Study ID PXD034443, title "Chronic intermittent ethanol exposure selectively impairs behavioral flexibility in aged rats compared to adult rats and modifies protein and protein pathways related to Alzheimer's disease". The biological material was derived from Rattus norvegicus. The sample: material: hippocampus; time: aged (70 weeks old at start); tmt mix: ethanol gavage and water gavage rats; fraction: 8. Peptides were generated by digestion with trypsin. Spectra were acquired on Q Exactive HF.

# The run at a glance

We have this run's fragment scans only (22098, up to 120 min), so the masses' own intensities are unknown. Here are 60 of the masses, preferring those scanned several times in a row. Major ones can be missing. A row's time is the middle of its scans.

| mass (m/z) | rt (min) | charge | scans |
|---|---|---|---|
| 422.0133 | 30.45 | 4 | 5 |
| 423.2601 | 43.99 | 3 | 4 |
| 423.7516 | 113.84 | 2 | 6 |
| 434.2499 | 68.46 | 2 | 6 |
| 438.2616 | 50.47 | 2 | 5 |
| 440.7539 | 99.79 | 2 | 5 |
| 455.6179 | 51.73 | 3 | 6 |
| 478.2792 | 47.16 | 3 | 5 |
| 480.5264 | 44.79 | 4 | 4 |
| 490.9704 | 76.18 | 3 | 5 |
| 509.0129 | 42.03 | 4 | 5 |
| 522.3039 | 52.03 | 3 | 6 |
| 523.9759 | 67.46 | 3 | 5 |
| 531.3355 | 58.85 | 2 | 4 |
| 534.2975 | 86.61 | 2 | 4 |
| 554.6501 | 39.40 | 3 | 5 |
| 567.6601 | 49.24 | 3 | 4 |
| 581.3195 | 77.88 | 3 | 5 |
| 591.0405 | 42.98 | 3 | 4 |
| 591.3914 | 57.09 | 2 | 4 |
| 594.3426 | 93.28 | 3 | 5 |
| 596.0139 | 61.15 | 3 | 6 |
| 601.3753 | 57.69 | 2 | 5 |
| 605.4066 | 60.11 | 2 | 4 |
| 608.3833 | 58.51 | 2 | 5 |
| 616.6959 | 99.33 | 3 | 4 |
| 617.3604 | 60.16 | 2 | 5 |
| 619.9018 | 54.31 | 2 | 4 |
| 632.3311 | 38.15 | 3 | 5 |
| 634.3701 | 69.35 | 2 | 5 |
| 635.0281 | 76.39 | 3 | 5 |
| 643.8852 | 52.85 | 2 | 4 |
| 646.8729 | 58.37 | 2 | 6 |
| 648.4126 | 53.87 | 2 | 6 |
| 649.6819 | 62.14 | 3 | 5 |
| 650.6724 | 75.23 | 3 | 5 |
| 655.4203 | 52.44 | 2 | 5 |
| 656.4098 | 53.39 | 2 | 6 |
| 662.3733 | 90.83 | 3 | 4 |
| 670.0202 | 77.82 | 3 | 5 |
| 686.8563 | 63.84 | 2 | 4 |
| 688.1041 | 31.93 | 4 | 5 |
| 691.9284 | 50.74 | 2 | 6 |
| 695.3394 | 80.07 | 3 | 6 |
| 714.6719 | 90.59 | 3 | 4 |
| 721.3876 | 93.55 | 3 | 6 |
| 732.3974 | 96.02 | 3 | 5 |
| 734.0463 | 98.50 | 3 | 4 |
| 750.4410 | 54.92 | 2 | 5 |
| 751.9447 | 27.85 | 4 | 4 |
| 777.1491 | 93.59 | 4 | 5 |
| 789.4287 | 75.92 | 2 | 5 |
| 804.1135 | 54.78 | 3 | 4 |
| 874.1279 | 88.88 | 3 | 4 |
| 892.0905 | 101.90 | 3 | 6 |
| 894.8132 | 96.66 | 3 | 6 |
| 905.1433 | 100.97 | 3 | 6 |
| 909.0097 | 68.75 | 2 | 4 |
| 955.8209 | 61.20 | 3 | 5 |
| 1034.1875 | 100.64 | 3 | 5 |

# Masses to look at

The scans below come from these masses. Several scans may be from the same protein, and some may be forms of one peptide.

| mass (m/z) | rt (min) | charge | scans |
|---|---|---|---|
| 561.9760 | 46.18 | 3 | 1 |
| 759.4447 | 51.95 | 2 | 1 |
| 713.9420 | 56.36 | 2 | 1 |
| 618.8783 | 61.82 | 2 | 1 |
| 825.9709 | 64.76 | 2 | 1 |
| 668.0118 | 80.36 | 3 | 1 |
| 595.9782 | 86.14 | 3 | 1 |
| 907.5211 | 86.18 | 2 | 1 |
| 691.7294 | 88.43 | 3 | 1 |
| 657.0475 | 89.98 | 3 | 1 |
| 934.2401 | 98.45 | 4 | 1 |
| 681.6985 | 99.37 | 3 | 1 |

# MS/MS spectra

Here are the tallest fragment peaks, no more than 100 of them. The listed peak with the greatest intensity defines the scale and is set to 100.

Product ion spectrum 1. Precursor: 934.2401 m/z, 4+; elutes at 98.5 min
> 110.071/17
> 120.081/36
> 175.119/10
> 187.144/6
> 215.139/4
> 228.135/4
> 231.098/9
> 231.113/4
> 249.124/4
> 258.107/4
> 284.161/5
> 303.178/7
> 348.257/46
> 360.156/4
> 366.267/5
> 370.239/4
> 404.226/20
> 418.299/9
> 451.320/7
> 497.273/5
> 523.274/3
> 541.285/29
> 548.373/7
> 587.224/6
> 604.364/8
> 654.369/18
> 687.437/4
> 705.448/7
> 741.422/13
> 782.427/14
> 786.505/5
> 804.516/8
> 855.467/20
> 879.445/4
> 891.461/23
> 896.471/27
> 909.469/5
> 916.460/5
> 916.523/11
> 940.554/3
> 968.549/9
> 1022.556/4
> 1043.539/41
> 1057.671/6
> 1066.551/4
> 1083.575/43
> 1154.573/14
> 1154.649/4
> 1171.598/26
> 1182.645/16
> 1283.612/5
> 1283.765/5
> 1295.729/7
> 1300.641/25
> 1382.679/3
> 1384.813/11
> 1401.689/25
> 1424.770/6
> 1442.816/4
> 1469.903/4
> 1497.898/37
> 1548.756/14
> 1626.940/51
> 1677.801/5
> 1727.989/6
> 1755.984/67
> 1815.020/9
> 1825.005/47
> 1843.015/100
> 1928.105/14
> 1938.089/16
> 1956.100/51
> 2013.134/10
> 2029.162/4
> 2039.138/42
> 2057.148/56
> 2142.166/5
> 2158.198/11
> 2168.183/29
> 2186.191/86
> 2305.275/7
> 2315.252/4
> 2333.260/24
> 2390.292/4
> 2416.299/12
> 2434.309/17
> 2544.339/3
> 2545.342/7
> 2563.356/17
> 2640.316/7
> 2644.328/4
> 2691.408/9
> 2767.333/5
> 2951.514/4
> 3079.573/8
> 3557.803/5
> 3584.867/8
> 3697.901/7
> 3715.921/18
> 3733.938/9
Best candidate: (tmtpro)-LSLSVPRPETIEESLTEFTEQFNQLHTQR (99%)
From: Cyclin-dependent kinase 18 (Cdk18, O35832)
Assignments:
175.12	y1
303.18	y2
404.23	y3
541.29	y4
654.37	y5
782.43	y6
896.47	y7
1043.54	y8
1171.60	y9
1300.64	y10
1401.69	y11
1548.76	y12
1677.80	y13
418.30	b1
705.45	b4
804.52	b5
1057.67	b7
1283.77	b9
1384.81	b10
1497.90	b11
1626.94	b12
1755.98	b13
1843.02	b14
1956.10	b15
2057.15	b16
2186.19	b17
2333.26	b18
2434.31	b19
2563.36	b20
2691.41	b21
523.27	y4-H2O
879.45	y7-NH3
1154.57	y9-NH3
1283.61	y10-NH3
687.44	b4-H2O
786.51	b5-H2O
1825.01	b14-H2O
1938.09	b15-H2O
2039.14	b16-H2O
2168.18	b17-H2O
2315.25	b18-H2O
2416.30	b19-H2O
2545.34	b20-H2O
1469.90	a11
1727.99	a13
1815.02	a14
1928.11	a15
2029.16	a16
2158.20	a17
2305.28	a18
3733.94	parent
187.14	internal TI-CO
215.14	internal TI
231.10	internal ET
231.11	internal FT-H2O
249.12	internal FT
258.11	internal EQ
284.16	internal SVP
110.07	imm. H
120.08	imm. F

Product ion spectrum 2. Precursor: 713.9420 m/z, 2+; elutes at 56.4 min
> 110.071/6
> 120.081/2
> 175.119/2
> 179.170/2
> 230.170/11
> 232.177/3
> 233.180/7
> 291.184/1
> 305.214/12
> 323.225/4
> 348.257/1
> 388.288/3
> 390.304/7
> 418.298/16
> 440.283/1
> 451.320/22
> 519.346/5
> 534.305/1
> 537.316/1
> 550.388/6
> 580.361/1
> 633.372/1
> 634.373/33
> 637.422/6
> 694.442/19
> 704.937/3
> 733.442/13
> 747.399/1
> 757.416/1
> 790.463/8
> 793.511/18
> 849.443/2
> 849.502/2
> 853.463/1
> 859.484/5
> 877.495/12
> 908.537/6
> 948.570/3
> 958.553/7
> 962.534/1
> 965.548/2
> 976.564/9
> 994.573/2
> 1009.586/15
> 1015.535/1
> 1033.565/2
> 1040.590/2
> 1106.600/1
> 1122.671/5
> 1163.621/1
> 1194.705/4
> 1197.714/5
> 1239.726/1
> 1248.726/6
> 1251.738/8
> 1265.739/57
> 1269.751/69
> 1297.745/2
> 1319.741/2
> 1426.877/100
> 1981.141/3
Best candidate: (tmtpro)-LTDVGSVK(tmtpro) (99%)
From: Phospholipase D1 (Pld1, P70496)
Assignments:
451.32	y1
550.39	y2
637.42	y3
694.44	y4
793.51	y5
908.54	y6
1009.59	y7
418.30	b1
519.35	b2
634.37	b3
733.44	b4
790.46	b5
877.50	b6
976.56	b7
859.48	b6-H2O
958.55	b7-H2O
390.30	a1
849.50	a6
948.57	a7
704.94	parent-H2O(2+)
1426.88	parent
305.21	cleaved tag

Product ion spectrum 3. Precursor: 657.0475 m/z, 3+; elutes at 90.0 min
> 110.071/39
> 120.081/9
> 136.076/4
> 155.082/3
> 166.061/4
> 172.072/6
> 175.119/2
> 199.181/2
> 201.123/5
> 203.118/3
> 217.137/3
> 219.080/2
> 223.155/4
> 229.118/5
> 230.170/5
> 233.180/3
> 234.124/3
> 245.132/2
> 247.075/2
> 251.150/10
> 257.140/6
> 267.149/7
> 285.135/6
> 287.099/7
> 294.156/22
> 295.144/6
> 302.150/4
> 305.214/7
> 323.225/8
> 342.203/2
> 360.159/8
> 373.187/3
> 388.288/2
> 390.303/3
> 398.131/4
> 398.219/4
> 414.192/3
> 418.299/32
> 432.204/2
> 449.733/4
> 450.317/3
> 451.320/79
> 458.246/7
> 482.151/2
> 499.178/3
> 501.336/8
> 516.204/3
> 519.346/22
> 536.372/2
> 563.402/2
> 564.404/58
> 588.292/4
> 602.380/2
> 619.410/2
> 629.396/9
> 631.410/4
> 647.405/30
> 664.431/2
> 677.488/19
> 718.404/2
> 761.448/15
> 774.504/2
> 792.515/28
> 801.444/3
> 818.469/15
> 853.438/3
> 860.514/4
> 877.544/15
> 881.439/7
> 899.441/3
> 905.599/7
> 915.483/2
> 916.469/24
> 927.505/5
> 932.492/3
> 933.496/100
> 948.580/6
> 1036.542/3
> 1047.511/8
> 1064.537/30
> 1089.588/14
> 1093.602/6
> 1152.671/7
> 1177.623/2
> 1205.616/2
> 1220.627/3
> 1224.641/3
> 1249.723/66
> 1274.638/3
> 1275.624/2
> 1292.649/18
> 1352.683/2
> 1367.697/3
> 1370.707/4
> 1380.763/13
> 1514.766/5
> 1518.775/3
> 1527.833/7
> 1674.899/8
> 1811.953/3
Best candidate: (tmtpro)-LTQNGDMLDLLK(tmtpro) (99%)
From: Dedicator of cytokinesis protein 4 (Dock4, A0A8I5ZNR8)
Assignments:
451.32	y1
564.40	y2
677.49	y3
792.52	y4
905.60	y5
418.30	b1
519.35	b2
647.41	b3
761.45	b4
818.47	b5
933.50	b6
1064.54	b7
1177.62	b8
1292.65	b9
774.50	y4-H2O
501.34	b2-H2O
629.40	b3-H2O
801.44	b5-NH3
915.48	b6-H2O
916.47	b6-NH3
1047.51	b7-NH3
1274.64	b9-H2O
1275.62	b9-NH3
390.30	a1
619.41	a3
1036.54	a7
172.07	internal NG
201.12	internal LD-CO
217.14	internal ML-CO
219.08	internal DM-CO
229.12	internal LD
245.13	internal ML
247.08	internal DM
287.10	internal NGD
342.20	internal LDL
360.16	internal DML
305.21	cleaved tag

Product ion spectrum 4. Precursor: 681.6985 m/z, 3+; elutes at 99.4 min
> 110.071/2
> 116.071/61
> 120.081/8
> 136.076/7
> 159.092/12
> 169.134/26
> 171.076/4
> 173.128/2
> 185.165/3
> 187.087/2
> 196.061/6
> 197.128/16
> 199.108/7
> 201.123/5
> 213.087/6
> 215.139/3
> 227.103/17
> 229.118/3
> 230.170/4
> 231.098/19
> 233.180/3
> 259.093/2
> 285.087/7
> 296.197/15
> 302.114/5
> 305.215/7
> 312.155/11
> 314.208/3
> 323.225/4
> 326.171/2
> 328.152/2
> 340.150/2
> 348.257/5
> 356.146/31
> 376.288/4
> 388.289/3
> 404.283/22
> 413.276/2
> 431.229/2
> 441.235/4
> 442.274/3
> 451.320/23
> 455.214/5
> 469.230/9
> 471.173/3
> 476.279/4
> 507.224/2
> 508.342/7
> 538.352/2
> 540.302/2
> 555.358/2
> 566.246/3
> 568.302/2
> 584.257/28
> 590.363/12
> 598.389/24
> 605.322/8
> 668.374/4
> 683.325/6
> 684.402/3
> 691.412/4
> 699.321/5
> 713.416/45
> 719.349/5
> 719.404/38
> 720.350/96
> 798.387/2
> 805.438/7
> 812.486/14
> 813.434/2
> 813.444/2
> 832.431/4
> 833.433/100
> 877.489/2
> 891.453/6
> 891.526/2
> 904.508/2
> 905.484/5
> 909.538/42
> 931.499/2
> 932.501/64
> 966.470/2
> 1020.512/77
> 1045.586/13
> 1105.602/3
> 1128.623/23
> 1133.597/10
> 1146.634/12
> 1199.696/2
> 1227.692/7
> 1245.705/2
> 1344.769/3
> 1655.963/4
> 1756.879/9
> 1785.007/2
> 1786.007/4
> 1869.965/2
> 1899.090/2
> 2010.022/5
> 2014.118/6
Best candidate: (tmtpro)-GNEDIVITVVPEEIDP (99%)
From: Serine protease HTRA1 (Htra1, Q9QZK5)
Assignments:
116.07	y1
231.10	y2
699.32	y6
798.39	y7
476.28	b2
605.32	b3
720.35	b4
833.43	b5
932.50	b6
1045.59	b7
1146.63	b8
1245.71	b9
1344.77	b10
213.09	y2-H2O
326.17	y3-H2O
455.21	y4-H2O
584.26	y5-H2O
1128.62	b8-H2O
1227.69	b9-H2O
805.44	a5
904.51	a6
169.13	internal VP-CO
173.13	internal TV-CO
197.13	internal VP
199.11	internal PE-CO
201.12	internal TV
215.14	internal IT
227.10	internal PE
229.12	internal DI
259.09	internal EE
296.20	internal VVP
314.21	internal VIT
356.15	internal PEE
413.28	internal VITV
469.23	internal PEEI
305.22	cleaved tag

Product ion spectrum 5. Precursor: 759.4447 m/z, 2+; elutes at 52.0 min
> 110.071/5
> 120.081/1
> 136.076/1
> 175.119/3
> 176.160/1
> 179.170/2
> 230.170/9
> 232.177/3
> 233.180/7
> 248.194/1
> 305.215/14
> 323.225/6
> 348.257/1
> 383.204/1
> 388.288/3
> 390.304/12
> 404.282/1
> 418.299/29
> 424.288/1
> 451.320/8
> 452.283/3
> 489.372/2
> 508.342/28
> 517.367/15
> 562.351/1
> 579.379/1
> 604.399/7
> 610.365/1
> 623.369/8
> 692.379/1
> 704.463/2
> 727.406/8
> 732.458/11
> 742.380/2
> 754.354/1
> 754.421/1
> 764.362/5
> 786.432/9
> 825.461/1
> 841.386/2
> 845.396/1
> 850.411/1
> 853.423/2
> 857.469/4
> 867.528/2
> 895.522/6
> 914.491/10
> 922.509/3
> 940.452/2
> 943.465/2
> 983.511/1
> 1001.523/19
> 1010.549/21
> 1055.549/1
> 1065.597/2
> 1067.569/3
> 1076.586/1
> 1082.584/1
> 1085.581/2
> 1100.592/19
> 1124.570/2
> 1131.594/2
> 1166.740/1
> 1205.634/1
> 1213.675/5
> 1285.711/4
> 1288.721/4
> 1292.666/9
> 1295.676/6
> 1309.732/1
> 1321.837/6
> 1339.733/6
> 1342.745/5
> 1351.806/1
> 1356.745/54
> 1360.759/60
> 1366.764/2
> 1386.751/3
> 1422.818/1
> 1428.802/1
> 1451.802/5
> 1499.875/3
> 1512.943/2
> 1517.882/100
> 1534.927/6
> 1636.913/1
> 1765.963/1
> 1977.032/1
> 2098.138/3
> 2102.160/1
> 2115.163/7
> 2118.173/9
Best candidate: (tmtpro)-IVSGAYDGK(tmtpro) (99%)
From: Beta-transducin repeat containing E3 ubiquitin protein ligase (Btrc, A0A8I6G2R1)
Assignments:
451.32	y1
508.34	y2
623.37	y3
786.43	y4
857.47	y5
914.49	y6
1001.52	y7
1100.59	y8
418.30	b1
517.37	b2
604.40	b3
732.46	b5
895.52	b6
1010.55	b7
1067.57	b8
983.51	y7-H2O
1082.58	y8-H2O
390.30	a1
489.37	a2
704.46	a5
867.53	a6
1517.88	parent
136.08	imm. Y
305.22	cleaved tag

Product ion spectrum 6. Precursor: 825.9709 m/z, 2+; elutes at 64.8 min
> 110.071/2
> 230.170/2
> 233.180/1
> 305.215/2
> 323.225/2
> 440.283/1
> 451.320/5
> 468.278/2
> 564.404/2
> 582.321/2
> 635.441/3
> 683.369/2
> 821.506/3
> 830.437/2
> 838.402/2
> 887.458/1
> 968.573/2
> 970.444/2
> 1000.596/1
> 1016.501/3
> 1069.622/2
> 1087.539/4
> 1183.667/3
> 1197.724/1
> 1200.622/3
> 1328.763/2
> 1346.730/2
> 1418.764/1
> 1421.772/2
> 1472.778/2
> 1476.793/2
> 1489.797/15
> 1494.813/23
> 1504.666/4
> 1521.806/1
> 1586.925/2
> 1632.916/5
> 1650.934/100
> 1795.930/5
Best candidate: (tmtpro)-YNTFGEALK(tmtpro) (99%)
From: Carbonic anhydrase 3 (Ca3, P14141)
Assignments:
451.32	y1
564.40	y2
635.44	y3
821.51	y5
968.57	y6
1069.62	y7
1183.67	y8
468.28	b1
582.32	b2
683.37	b3
830.44	b4
887.46	b5
1016.50	b6
1087.54	b7
1200.62	b8
440.28	a1
1650.93	parent
305.22	cleaved tag

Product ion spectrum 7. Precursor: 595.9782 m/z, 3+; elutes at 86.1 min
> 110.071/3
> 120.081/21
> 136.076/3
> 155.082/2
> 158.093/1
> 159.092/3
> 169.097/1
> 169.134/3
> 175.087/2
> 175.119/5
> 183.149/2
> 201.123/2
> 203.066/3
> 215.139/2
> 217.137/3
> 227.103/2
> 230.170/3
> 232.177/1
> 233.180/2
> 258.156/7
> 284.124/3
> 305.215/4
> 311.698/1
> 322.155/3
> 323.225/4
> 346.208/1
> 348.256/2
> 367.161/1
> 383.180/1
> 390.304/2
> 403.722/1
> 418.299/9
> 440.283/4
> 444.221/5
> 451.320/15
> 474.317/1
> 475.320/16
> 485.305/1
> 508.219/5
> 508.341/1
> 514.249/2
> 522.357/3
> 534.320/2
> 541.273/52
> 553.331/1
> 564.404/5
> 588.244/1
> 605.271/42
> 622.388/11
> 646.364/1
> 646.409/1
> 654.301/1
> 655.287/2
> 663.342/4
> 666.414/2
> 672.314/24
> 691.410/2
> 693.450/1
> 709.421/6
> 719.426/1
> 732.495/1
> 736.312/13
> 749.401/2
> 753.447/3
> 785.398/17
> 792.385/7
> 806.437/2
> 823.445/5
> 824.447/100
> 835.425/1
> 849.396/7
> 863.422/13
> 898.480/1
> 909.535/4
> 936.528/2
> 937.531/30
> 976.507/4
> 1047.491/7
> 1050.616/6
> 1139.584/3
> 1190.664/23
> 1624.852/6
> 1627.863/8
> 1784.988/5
Best candidate: (tmtpro)-LGFSDIIMPGEM(ox)R (99%)
From: Dedicator of cytokinesis protein 4 (Dock4, A0A8I5ZNR8)
Assignments:
175.12	y1
322.16	y2
508.22	y4
605.27	y5
736.31	y6
849.40	y7
418.30	b1
475.32	b2
622.39	b3
709.42	b4
824.45	b5
937.53	b6
1050.62	b7
158.09	y1-NH3
258.16	y2-CH4SO
444.22	y4-CH4SO
541.27	y5-CH4SO
588.24	y5-NH3
672.31	y6-CH4SO
785.40	y7-CH4SO
898.48	y8-CH4SO
691.41	b4-H2O
806.44	b5-H2O
390.30	a1
909.54	a6
155.08	internal PG
203.07	internal SD
284.12	internal PGE
120.08	imm. F
305.22	cleaved tag

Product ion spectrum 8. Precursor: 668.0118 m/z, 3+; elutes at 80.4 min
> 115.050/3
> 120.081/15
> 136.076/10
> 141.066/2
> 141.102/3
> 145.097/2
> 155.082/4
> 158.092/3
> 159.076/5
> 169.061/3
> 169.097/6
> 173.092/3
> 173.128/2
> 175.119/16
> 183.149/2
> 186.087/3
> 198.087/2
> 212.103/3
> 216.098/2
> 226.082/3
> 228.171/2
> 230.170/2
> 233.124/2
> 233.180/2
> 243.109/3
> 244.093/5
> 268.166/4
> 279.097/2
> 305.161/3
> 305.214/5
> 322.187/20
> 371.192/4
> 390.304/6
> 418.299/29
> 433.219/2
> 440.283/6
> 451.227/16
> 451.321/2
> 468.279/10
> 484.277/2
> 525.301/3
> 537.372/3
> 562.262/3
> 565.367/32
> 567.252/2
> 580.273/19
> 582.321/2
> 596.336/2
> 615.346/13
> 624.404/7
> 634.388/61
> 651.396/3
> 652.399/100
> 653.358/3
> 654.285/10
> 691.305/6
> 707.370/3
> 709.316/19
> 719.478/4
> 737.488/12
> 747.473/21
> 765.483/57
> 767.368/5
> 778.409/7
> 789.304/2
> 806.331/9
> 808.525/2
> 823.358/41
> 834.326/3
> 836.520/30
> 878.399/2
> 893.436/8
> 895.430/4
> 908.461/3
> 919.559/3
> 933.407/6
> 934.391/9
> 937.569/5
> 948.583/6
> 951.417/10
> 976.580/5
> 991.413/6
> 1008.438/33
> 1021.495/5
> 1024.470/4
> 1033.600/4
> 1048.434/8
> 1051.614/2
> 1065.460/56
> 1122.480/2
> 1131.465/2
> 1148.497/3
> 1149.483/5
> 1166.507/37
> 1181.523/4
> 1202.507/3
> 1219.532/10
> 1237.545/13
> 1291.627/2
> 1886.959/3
Best candidate: (tmtpro)-LFSLATGGQNEEEFR (99%)
From: Dedicator of cytokinesis protein 4 (Dock4, A0A8I5ZNR8)
Assignments:
175.12	y1
322.19	y2
451.23	y3
580.27	y4
709.32	y5
823.36	y6
951.42	y7
1008.44	y8
1065.46	y9
1166.51	y10
1237.55	y11
418.30	b1
565.37	b2
652.40	b3
765.48	b4
836.52	b5
937.57	b6
1051.61	b8
158.09	y1-NH3
305.16	y2-NH3
433.22	y3-H2O
562.26	y4-H2O
691.31	y5-H2O
806.33	y6-NH3
933.41	y7-H2O
934.39	y7-NH3
991.41	y8-NH3
1048.43	y9-NH3
1148.50	y10-H2O
1149.48	y10-NH3
1219.53	y11-H2O
634.39	b3-H2O
747.47	b4-H2O
919.56	b6-H2O
976.58	b7-H2O
1033.60	b8-H2O
390.30	a1
537.37	a2
624.40	a3
737.49	a4
808.53	a5
115.05	internal GG
141.07	internal TG-H2O
145.10	internal AT-CO
155.08	internal AT-H2O
159.08	internal TG
173.09	internal AT
186.09	internal GQ
198.09	internal TGG-H2O
216.10	internal TGG
226.08	internal NE-H2O
243.11	internal QN
244.09	internal NE
120.08	imm. F
305.21	cleaved tag

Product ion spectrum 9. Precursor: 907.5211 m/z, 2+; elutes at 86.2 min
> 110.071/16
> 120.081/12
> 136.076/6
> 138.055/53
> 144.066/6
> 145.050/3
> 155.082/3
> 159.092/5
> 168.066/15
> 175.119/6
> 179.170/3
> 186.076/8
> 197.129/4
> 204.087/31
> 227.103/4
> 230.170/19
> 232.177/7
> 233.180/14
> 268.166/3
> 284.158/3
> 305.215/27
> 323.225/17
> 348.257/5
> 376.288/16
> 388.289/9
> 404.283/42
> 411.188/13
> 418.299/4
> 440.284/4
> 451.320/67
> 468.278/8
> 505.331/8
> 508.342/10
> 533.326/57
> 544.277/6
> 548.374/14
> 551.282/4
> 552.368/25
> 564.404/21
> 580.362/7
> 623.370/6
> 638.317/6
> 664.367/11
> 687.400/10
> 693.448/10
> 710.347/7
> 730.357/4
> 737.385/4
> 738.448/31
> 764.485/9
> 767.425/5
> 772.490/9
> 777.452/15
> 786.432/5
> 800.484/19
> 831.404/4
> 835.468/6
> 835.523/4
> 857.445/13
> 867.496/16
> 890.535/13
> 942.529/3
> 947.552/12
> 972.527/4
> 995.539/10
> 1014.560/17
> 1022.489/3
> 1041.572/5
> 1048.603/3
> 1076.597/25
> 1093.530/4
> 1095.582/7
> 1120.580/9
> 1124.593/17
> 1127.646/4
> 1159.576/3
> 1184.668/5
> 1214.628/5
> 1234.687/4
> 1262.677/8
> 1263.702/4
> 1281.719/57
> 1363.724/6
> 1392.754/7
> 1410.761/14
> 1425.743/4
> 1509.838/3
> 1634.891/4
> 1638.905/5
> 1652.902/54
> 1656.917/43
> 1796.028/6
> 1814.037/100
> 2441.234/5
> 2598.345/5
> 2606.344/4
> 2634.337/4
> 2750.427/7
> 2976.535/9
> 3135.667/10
Best candidate: (tmtpro)-VEPGLFEWTK(tmtpro) (99%)
From: Ubiquitin associated and SH3 domain containing, B (Ubash3b, A0A8I5YC04)
Assignments:
451.32	y1
552.37	y2
738.45	y3
867.50	y4
1014.56	y5
1127.65	y6
1184.67	y7
1281.72	y8
1410.76	y9
404.28	b1
533.33	b2
687.40	b4
800.48	b5
947.55	b6
1076.60	b7
1262.68	b8
1363.72	b9
1263.70	y8-H2O
1392.75	y9-H2O
376.29	a1
505.33	a2
772.49	a5
1048.60	a7
1234.69	a8
1814.04	parent
268.17	internal PGL
544.28	internal PGLFE
730.36	internal PGLFEW
120.08	imm. F
159.09	imm. W
305.22	cleaved tag

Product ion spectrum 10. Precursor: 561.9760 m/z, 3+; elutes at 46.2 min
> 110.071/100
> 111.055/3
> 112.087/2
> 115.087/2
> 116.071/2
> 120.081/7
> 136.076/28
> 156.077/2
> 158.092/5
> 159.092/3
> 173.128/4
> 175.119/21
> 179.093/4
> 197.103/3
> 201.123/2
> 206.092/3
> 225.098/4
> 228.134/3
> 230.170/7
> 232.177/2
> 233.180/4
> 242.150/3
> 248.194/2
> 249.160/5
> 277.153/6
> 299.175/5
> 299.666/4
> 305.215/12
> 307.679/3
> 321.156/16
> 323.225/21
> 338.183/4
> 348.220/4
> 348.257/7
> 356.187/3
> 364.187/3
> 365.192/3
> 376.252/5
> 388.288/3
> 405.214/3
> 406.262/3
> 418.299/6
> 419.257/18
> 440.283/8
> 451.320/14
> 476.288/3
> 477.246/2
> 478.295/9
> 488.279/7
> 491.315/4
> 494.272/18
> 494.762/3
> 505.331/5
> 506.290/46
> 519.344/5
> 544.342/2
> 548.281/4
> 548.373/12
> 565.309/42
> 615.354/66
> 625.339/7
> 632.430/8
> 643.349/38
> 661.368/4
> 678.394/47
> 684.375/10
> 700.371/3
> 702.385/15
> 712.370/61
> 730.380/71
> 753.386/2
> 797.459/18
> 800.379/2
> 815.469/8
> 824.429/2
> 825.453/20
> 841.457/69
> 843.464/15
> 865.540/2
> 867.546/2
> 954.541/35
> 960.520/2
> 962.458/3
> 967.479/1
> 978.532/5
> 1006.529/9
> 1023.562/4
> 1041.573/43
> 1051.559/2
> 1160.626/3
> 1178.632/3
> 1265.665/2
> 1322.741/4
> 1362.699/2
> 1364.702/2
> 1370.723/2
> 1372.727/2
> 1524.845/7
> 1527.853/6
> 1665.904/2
Best candidate: (tmtpro)-NSHSLYLAGVYR (99%)
From: Coatomer subunit gamma (Copg2, A0ABK0L4I3)
Assignments:
175.12	y1
338.18	y2
494.27	y4
565.31	y5
678.39	y6
841.46	y7
954.54	y8
1041.57	y9
1178.63	y10
1265.67	y11
419.26	b1
506.29	b2
643.35	b3
730.38	b4
843.46	b5
1006.53	b6
158.09	y1-NH3
321.16	y2-NH3
477.25	y4-NH3
548.28	y5-NH3
661.37	y6-NH3
824.43	y7-NH3
1023.56	y9-H2O
1160.63	y10-H2O
488.28	b2-H2O
625.34	b3-H2O
712.37	b4-H2O
825.45	b5-H2O
494.76	b6-H2O(2+)
478.30	a2
615.35	a3
702.39	a4
815.47	a5
978.53	a6
173.13	internal SL-CO
197.10	internal SH-CO
201.12	internal SL
225.10	internal SH
228.13	internal AGV
242.15	internal LAG
249.16	internal LY-CO
277.15	internal LY
364.19	internal SLY
405.21	internal YLAG
110.07	imm. H
112.09	imm. R-NH3
136.08	imm. Y
305.22	cleaved tag

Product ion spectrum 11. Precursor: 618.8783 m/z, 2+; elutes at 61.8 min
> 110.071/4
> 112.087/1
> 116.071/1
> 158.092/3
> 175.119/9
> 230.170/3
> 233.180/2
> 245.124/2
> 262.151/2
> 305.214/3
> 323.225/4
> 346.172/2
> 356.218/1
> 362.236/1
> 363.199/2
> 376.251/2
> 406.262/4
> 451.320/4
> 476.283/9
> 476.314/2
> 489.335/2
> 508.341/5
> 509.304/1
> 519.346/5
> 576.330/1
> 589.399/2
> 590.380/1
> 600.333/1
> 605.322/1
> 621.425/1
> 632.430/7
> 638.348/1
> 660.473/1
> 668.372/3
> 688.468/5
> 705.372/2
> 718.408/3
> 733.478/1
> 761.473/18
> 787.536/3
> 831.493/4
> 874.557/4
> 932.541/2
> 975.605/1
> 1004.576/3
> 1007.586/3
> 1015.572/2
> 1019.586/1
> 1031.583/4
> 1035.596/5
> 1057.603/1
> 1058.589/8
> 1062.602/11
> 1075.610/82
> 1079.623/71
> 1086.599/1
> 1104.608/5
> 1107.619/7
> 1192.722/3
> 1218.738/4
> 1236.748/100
Best candidate: (tmtpro)-TILEITSR (99%)
From: Dedicator of cytokinesis protein 4 (Dock4, A0A8I5ZNR8)
Assignments:
175.12	y1
262.15	y2
363.20	y3
476.28	y4
605.32	y5
718.41	y6
831.49	y7
406.26	b1
519.35	b2
632.43	b3
761.47	b4
874.56	b5
975.61	b6
158.09	y1-NH3
245.12	y2-NH3
346.17	y3-NH3
733.48	a4
1236.75	parent
112.09	imm. R-NH3
305.21	cleaved tag

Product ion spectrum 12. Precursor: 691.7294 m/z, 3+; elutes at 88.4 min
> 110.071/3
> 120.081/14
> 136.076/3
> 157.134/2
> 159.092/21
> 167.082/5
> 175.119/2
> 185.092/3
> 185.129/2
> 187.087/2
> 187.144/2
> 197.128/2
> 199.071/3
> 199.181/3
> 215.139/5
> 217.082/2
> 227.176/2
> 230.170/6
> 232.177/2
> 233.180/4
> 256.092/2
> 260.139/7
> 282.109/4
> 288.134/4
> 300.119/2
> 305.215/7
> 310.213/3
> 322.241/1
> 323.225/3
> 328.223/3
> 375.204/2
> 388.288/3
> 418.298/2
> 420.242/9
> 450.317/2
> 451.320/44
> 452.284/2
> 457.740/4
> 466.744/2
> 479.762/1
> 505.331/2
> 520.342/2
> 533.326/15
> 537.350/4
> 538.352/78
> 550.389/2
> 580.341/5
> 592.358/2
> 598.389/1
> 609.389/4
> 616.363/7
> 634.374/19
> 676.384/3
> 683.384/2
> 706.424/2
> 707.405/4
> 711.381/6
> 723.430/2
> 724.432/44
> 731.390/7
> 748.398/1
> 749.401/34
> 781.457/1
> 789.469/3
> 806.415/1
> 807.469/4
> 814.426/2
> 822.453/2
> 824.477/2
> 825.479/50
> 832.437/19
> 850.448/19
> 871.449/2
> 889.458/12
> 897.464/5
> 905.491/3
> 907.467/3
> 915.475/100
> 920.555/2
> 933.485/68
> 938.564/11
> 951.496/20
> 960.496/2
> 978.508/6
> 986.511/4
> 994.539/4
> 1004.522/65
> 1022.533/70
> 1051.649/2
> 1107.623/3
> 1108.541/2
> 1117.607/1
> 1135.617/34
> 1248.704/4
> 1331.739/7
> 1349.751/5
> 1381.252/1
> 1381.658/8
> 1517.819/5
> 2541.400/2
Best candidate: (tmtpro)-DITDTTALITWSK(tmtpro) (99%)
From: Tenascin (Tnc, A0A8I6ARC1)
Assignments:
451.32	y1
538.35	y2
724.43	y3
825.48	y4
938.56	y5
1051.65	y6
420.24	b1
533.33	b2
634.37	b3
749.40	b4
850.45	b5
951.50	b6
1022.53	b7
1135.62	b8
1248.70	b9
1349.75	b10
520.34	y2-H2O
706.42	y3-H2O
707.41	y3-NH3
807.47	y4-H2O
920.56	y5-H2O
616.36	b3-H2O
731.39	b4-H2O
832.44	b5-H2O
933.49	b6-H2O
1004.52	b7-H2O
1117.61	b8-H2O
1331.74	b10-H2O
1517.82	b11-H2O
505.33	a2
822.45	a5
994.54	a7
1107.62	a8
157.13	internal AL-CO
185.13	internal AL
187.14	internal IT-CO
197.13	internal IT-H2O
199.07	internal TD-H2O
199.18	internal LI-CO
215.14	internal IT
217.08	internal TD
227.18	internal LI
260.14	internal TW-CO
288.13	internal TW
310.21	internal LIT-H2O
328.22	internal LIT
159.09	imm. W
305.22	cleaved tag

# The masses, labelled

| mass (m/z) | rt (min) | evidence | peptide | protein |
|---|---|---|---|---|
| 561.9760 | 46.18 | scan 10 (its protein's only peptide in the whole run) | (tmtpro)-NSHSLYLAGVYR | Copg2 (rests on one peptide) |
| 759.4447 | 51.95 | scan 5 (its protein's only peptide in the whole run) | (tmtpro)-IVSGAYDGK(tmtpro) | Btrc (rests on one peptide) |
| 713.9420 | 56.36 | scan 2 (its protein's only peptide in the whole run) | (tmtpro)-LTDVGSVK(tmtpro) | Pld1 (rests on one peptide) |
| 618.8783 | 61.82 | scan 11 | (tmtpro)-TILEITSR | Dock4 |
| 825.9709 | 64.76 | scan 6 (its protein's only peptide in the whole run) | (tmtpro)-YNTFGEALK(tmtpro) | Ca3 (rests on one peptide) |
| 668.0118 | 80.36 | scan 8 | (tmtpro)-LFSLATGGQNEEEFR | Dock4 |
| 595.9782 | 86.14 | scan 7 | (tmtpro)-LGFSDIIMPGEM(ox)R | Dock4 |
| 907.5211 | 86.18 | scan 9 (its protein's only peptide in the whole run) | (tmtpro)-VEPGLFEWTK(tmtpro) | Ubash3b (rests on one peptide) |
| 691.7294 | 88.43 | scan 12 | (tmtpro)-DITDTTALITWSK(tmtpro) | Tnc |
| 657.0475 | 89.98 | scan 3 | (tmtpro)-LTQNGDMLDLLK(tmtpro) | Dock4 |
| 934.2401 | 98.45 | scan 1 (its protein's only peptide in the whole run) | (tmtpro)-LSLSVPRPETIEESLTEFTEQFNQLHTQR | Cdk18 (rests on one peptide) |
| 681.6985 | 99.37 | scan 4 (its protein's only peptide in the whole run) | (tmtpro)-GNEDIVITVVPEEIDP | Htra1 (rests on one peptide) |

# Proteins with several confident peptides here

- Scans 3, 7, 8 and 11: 4 peptides of Dedicator of cytokinesis protein 4 (Dock4, A0A8I5ZNR8). These scans cover residues 389-401, 578-589, 718-732 and 889-896 of its 1978 residues.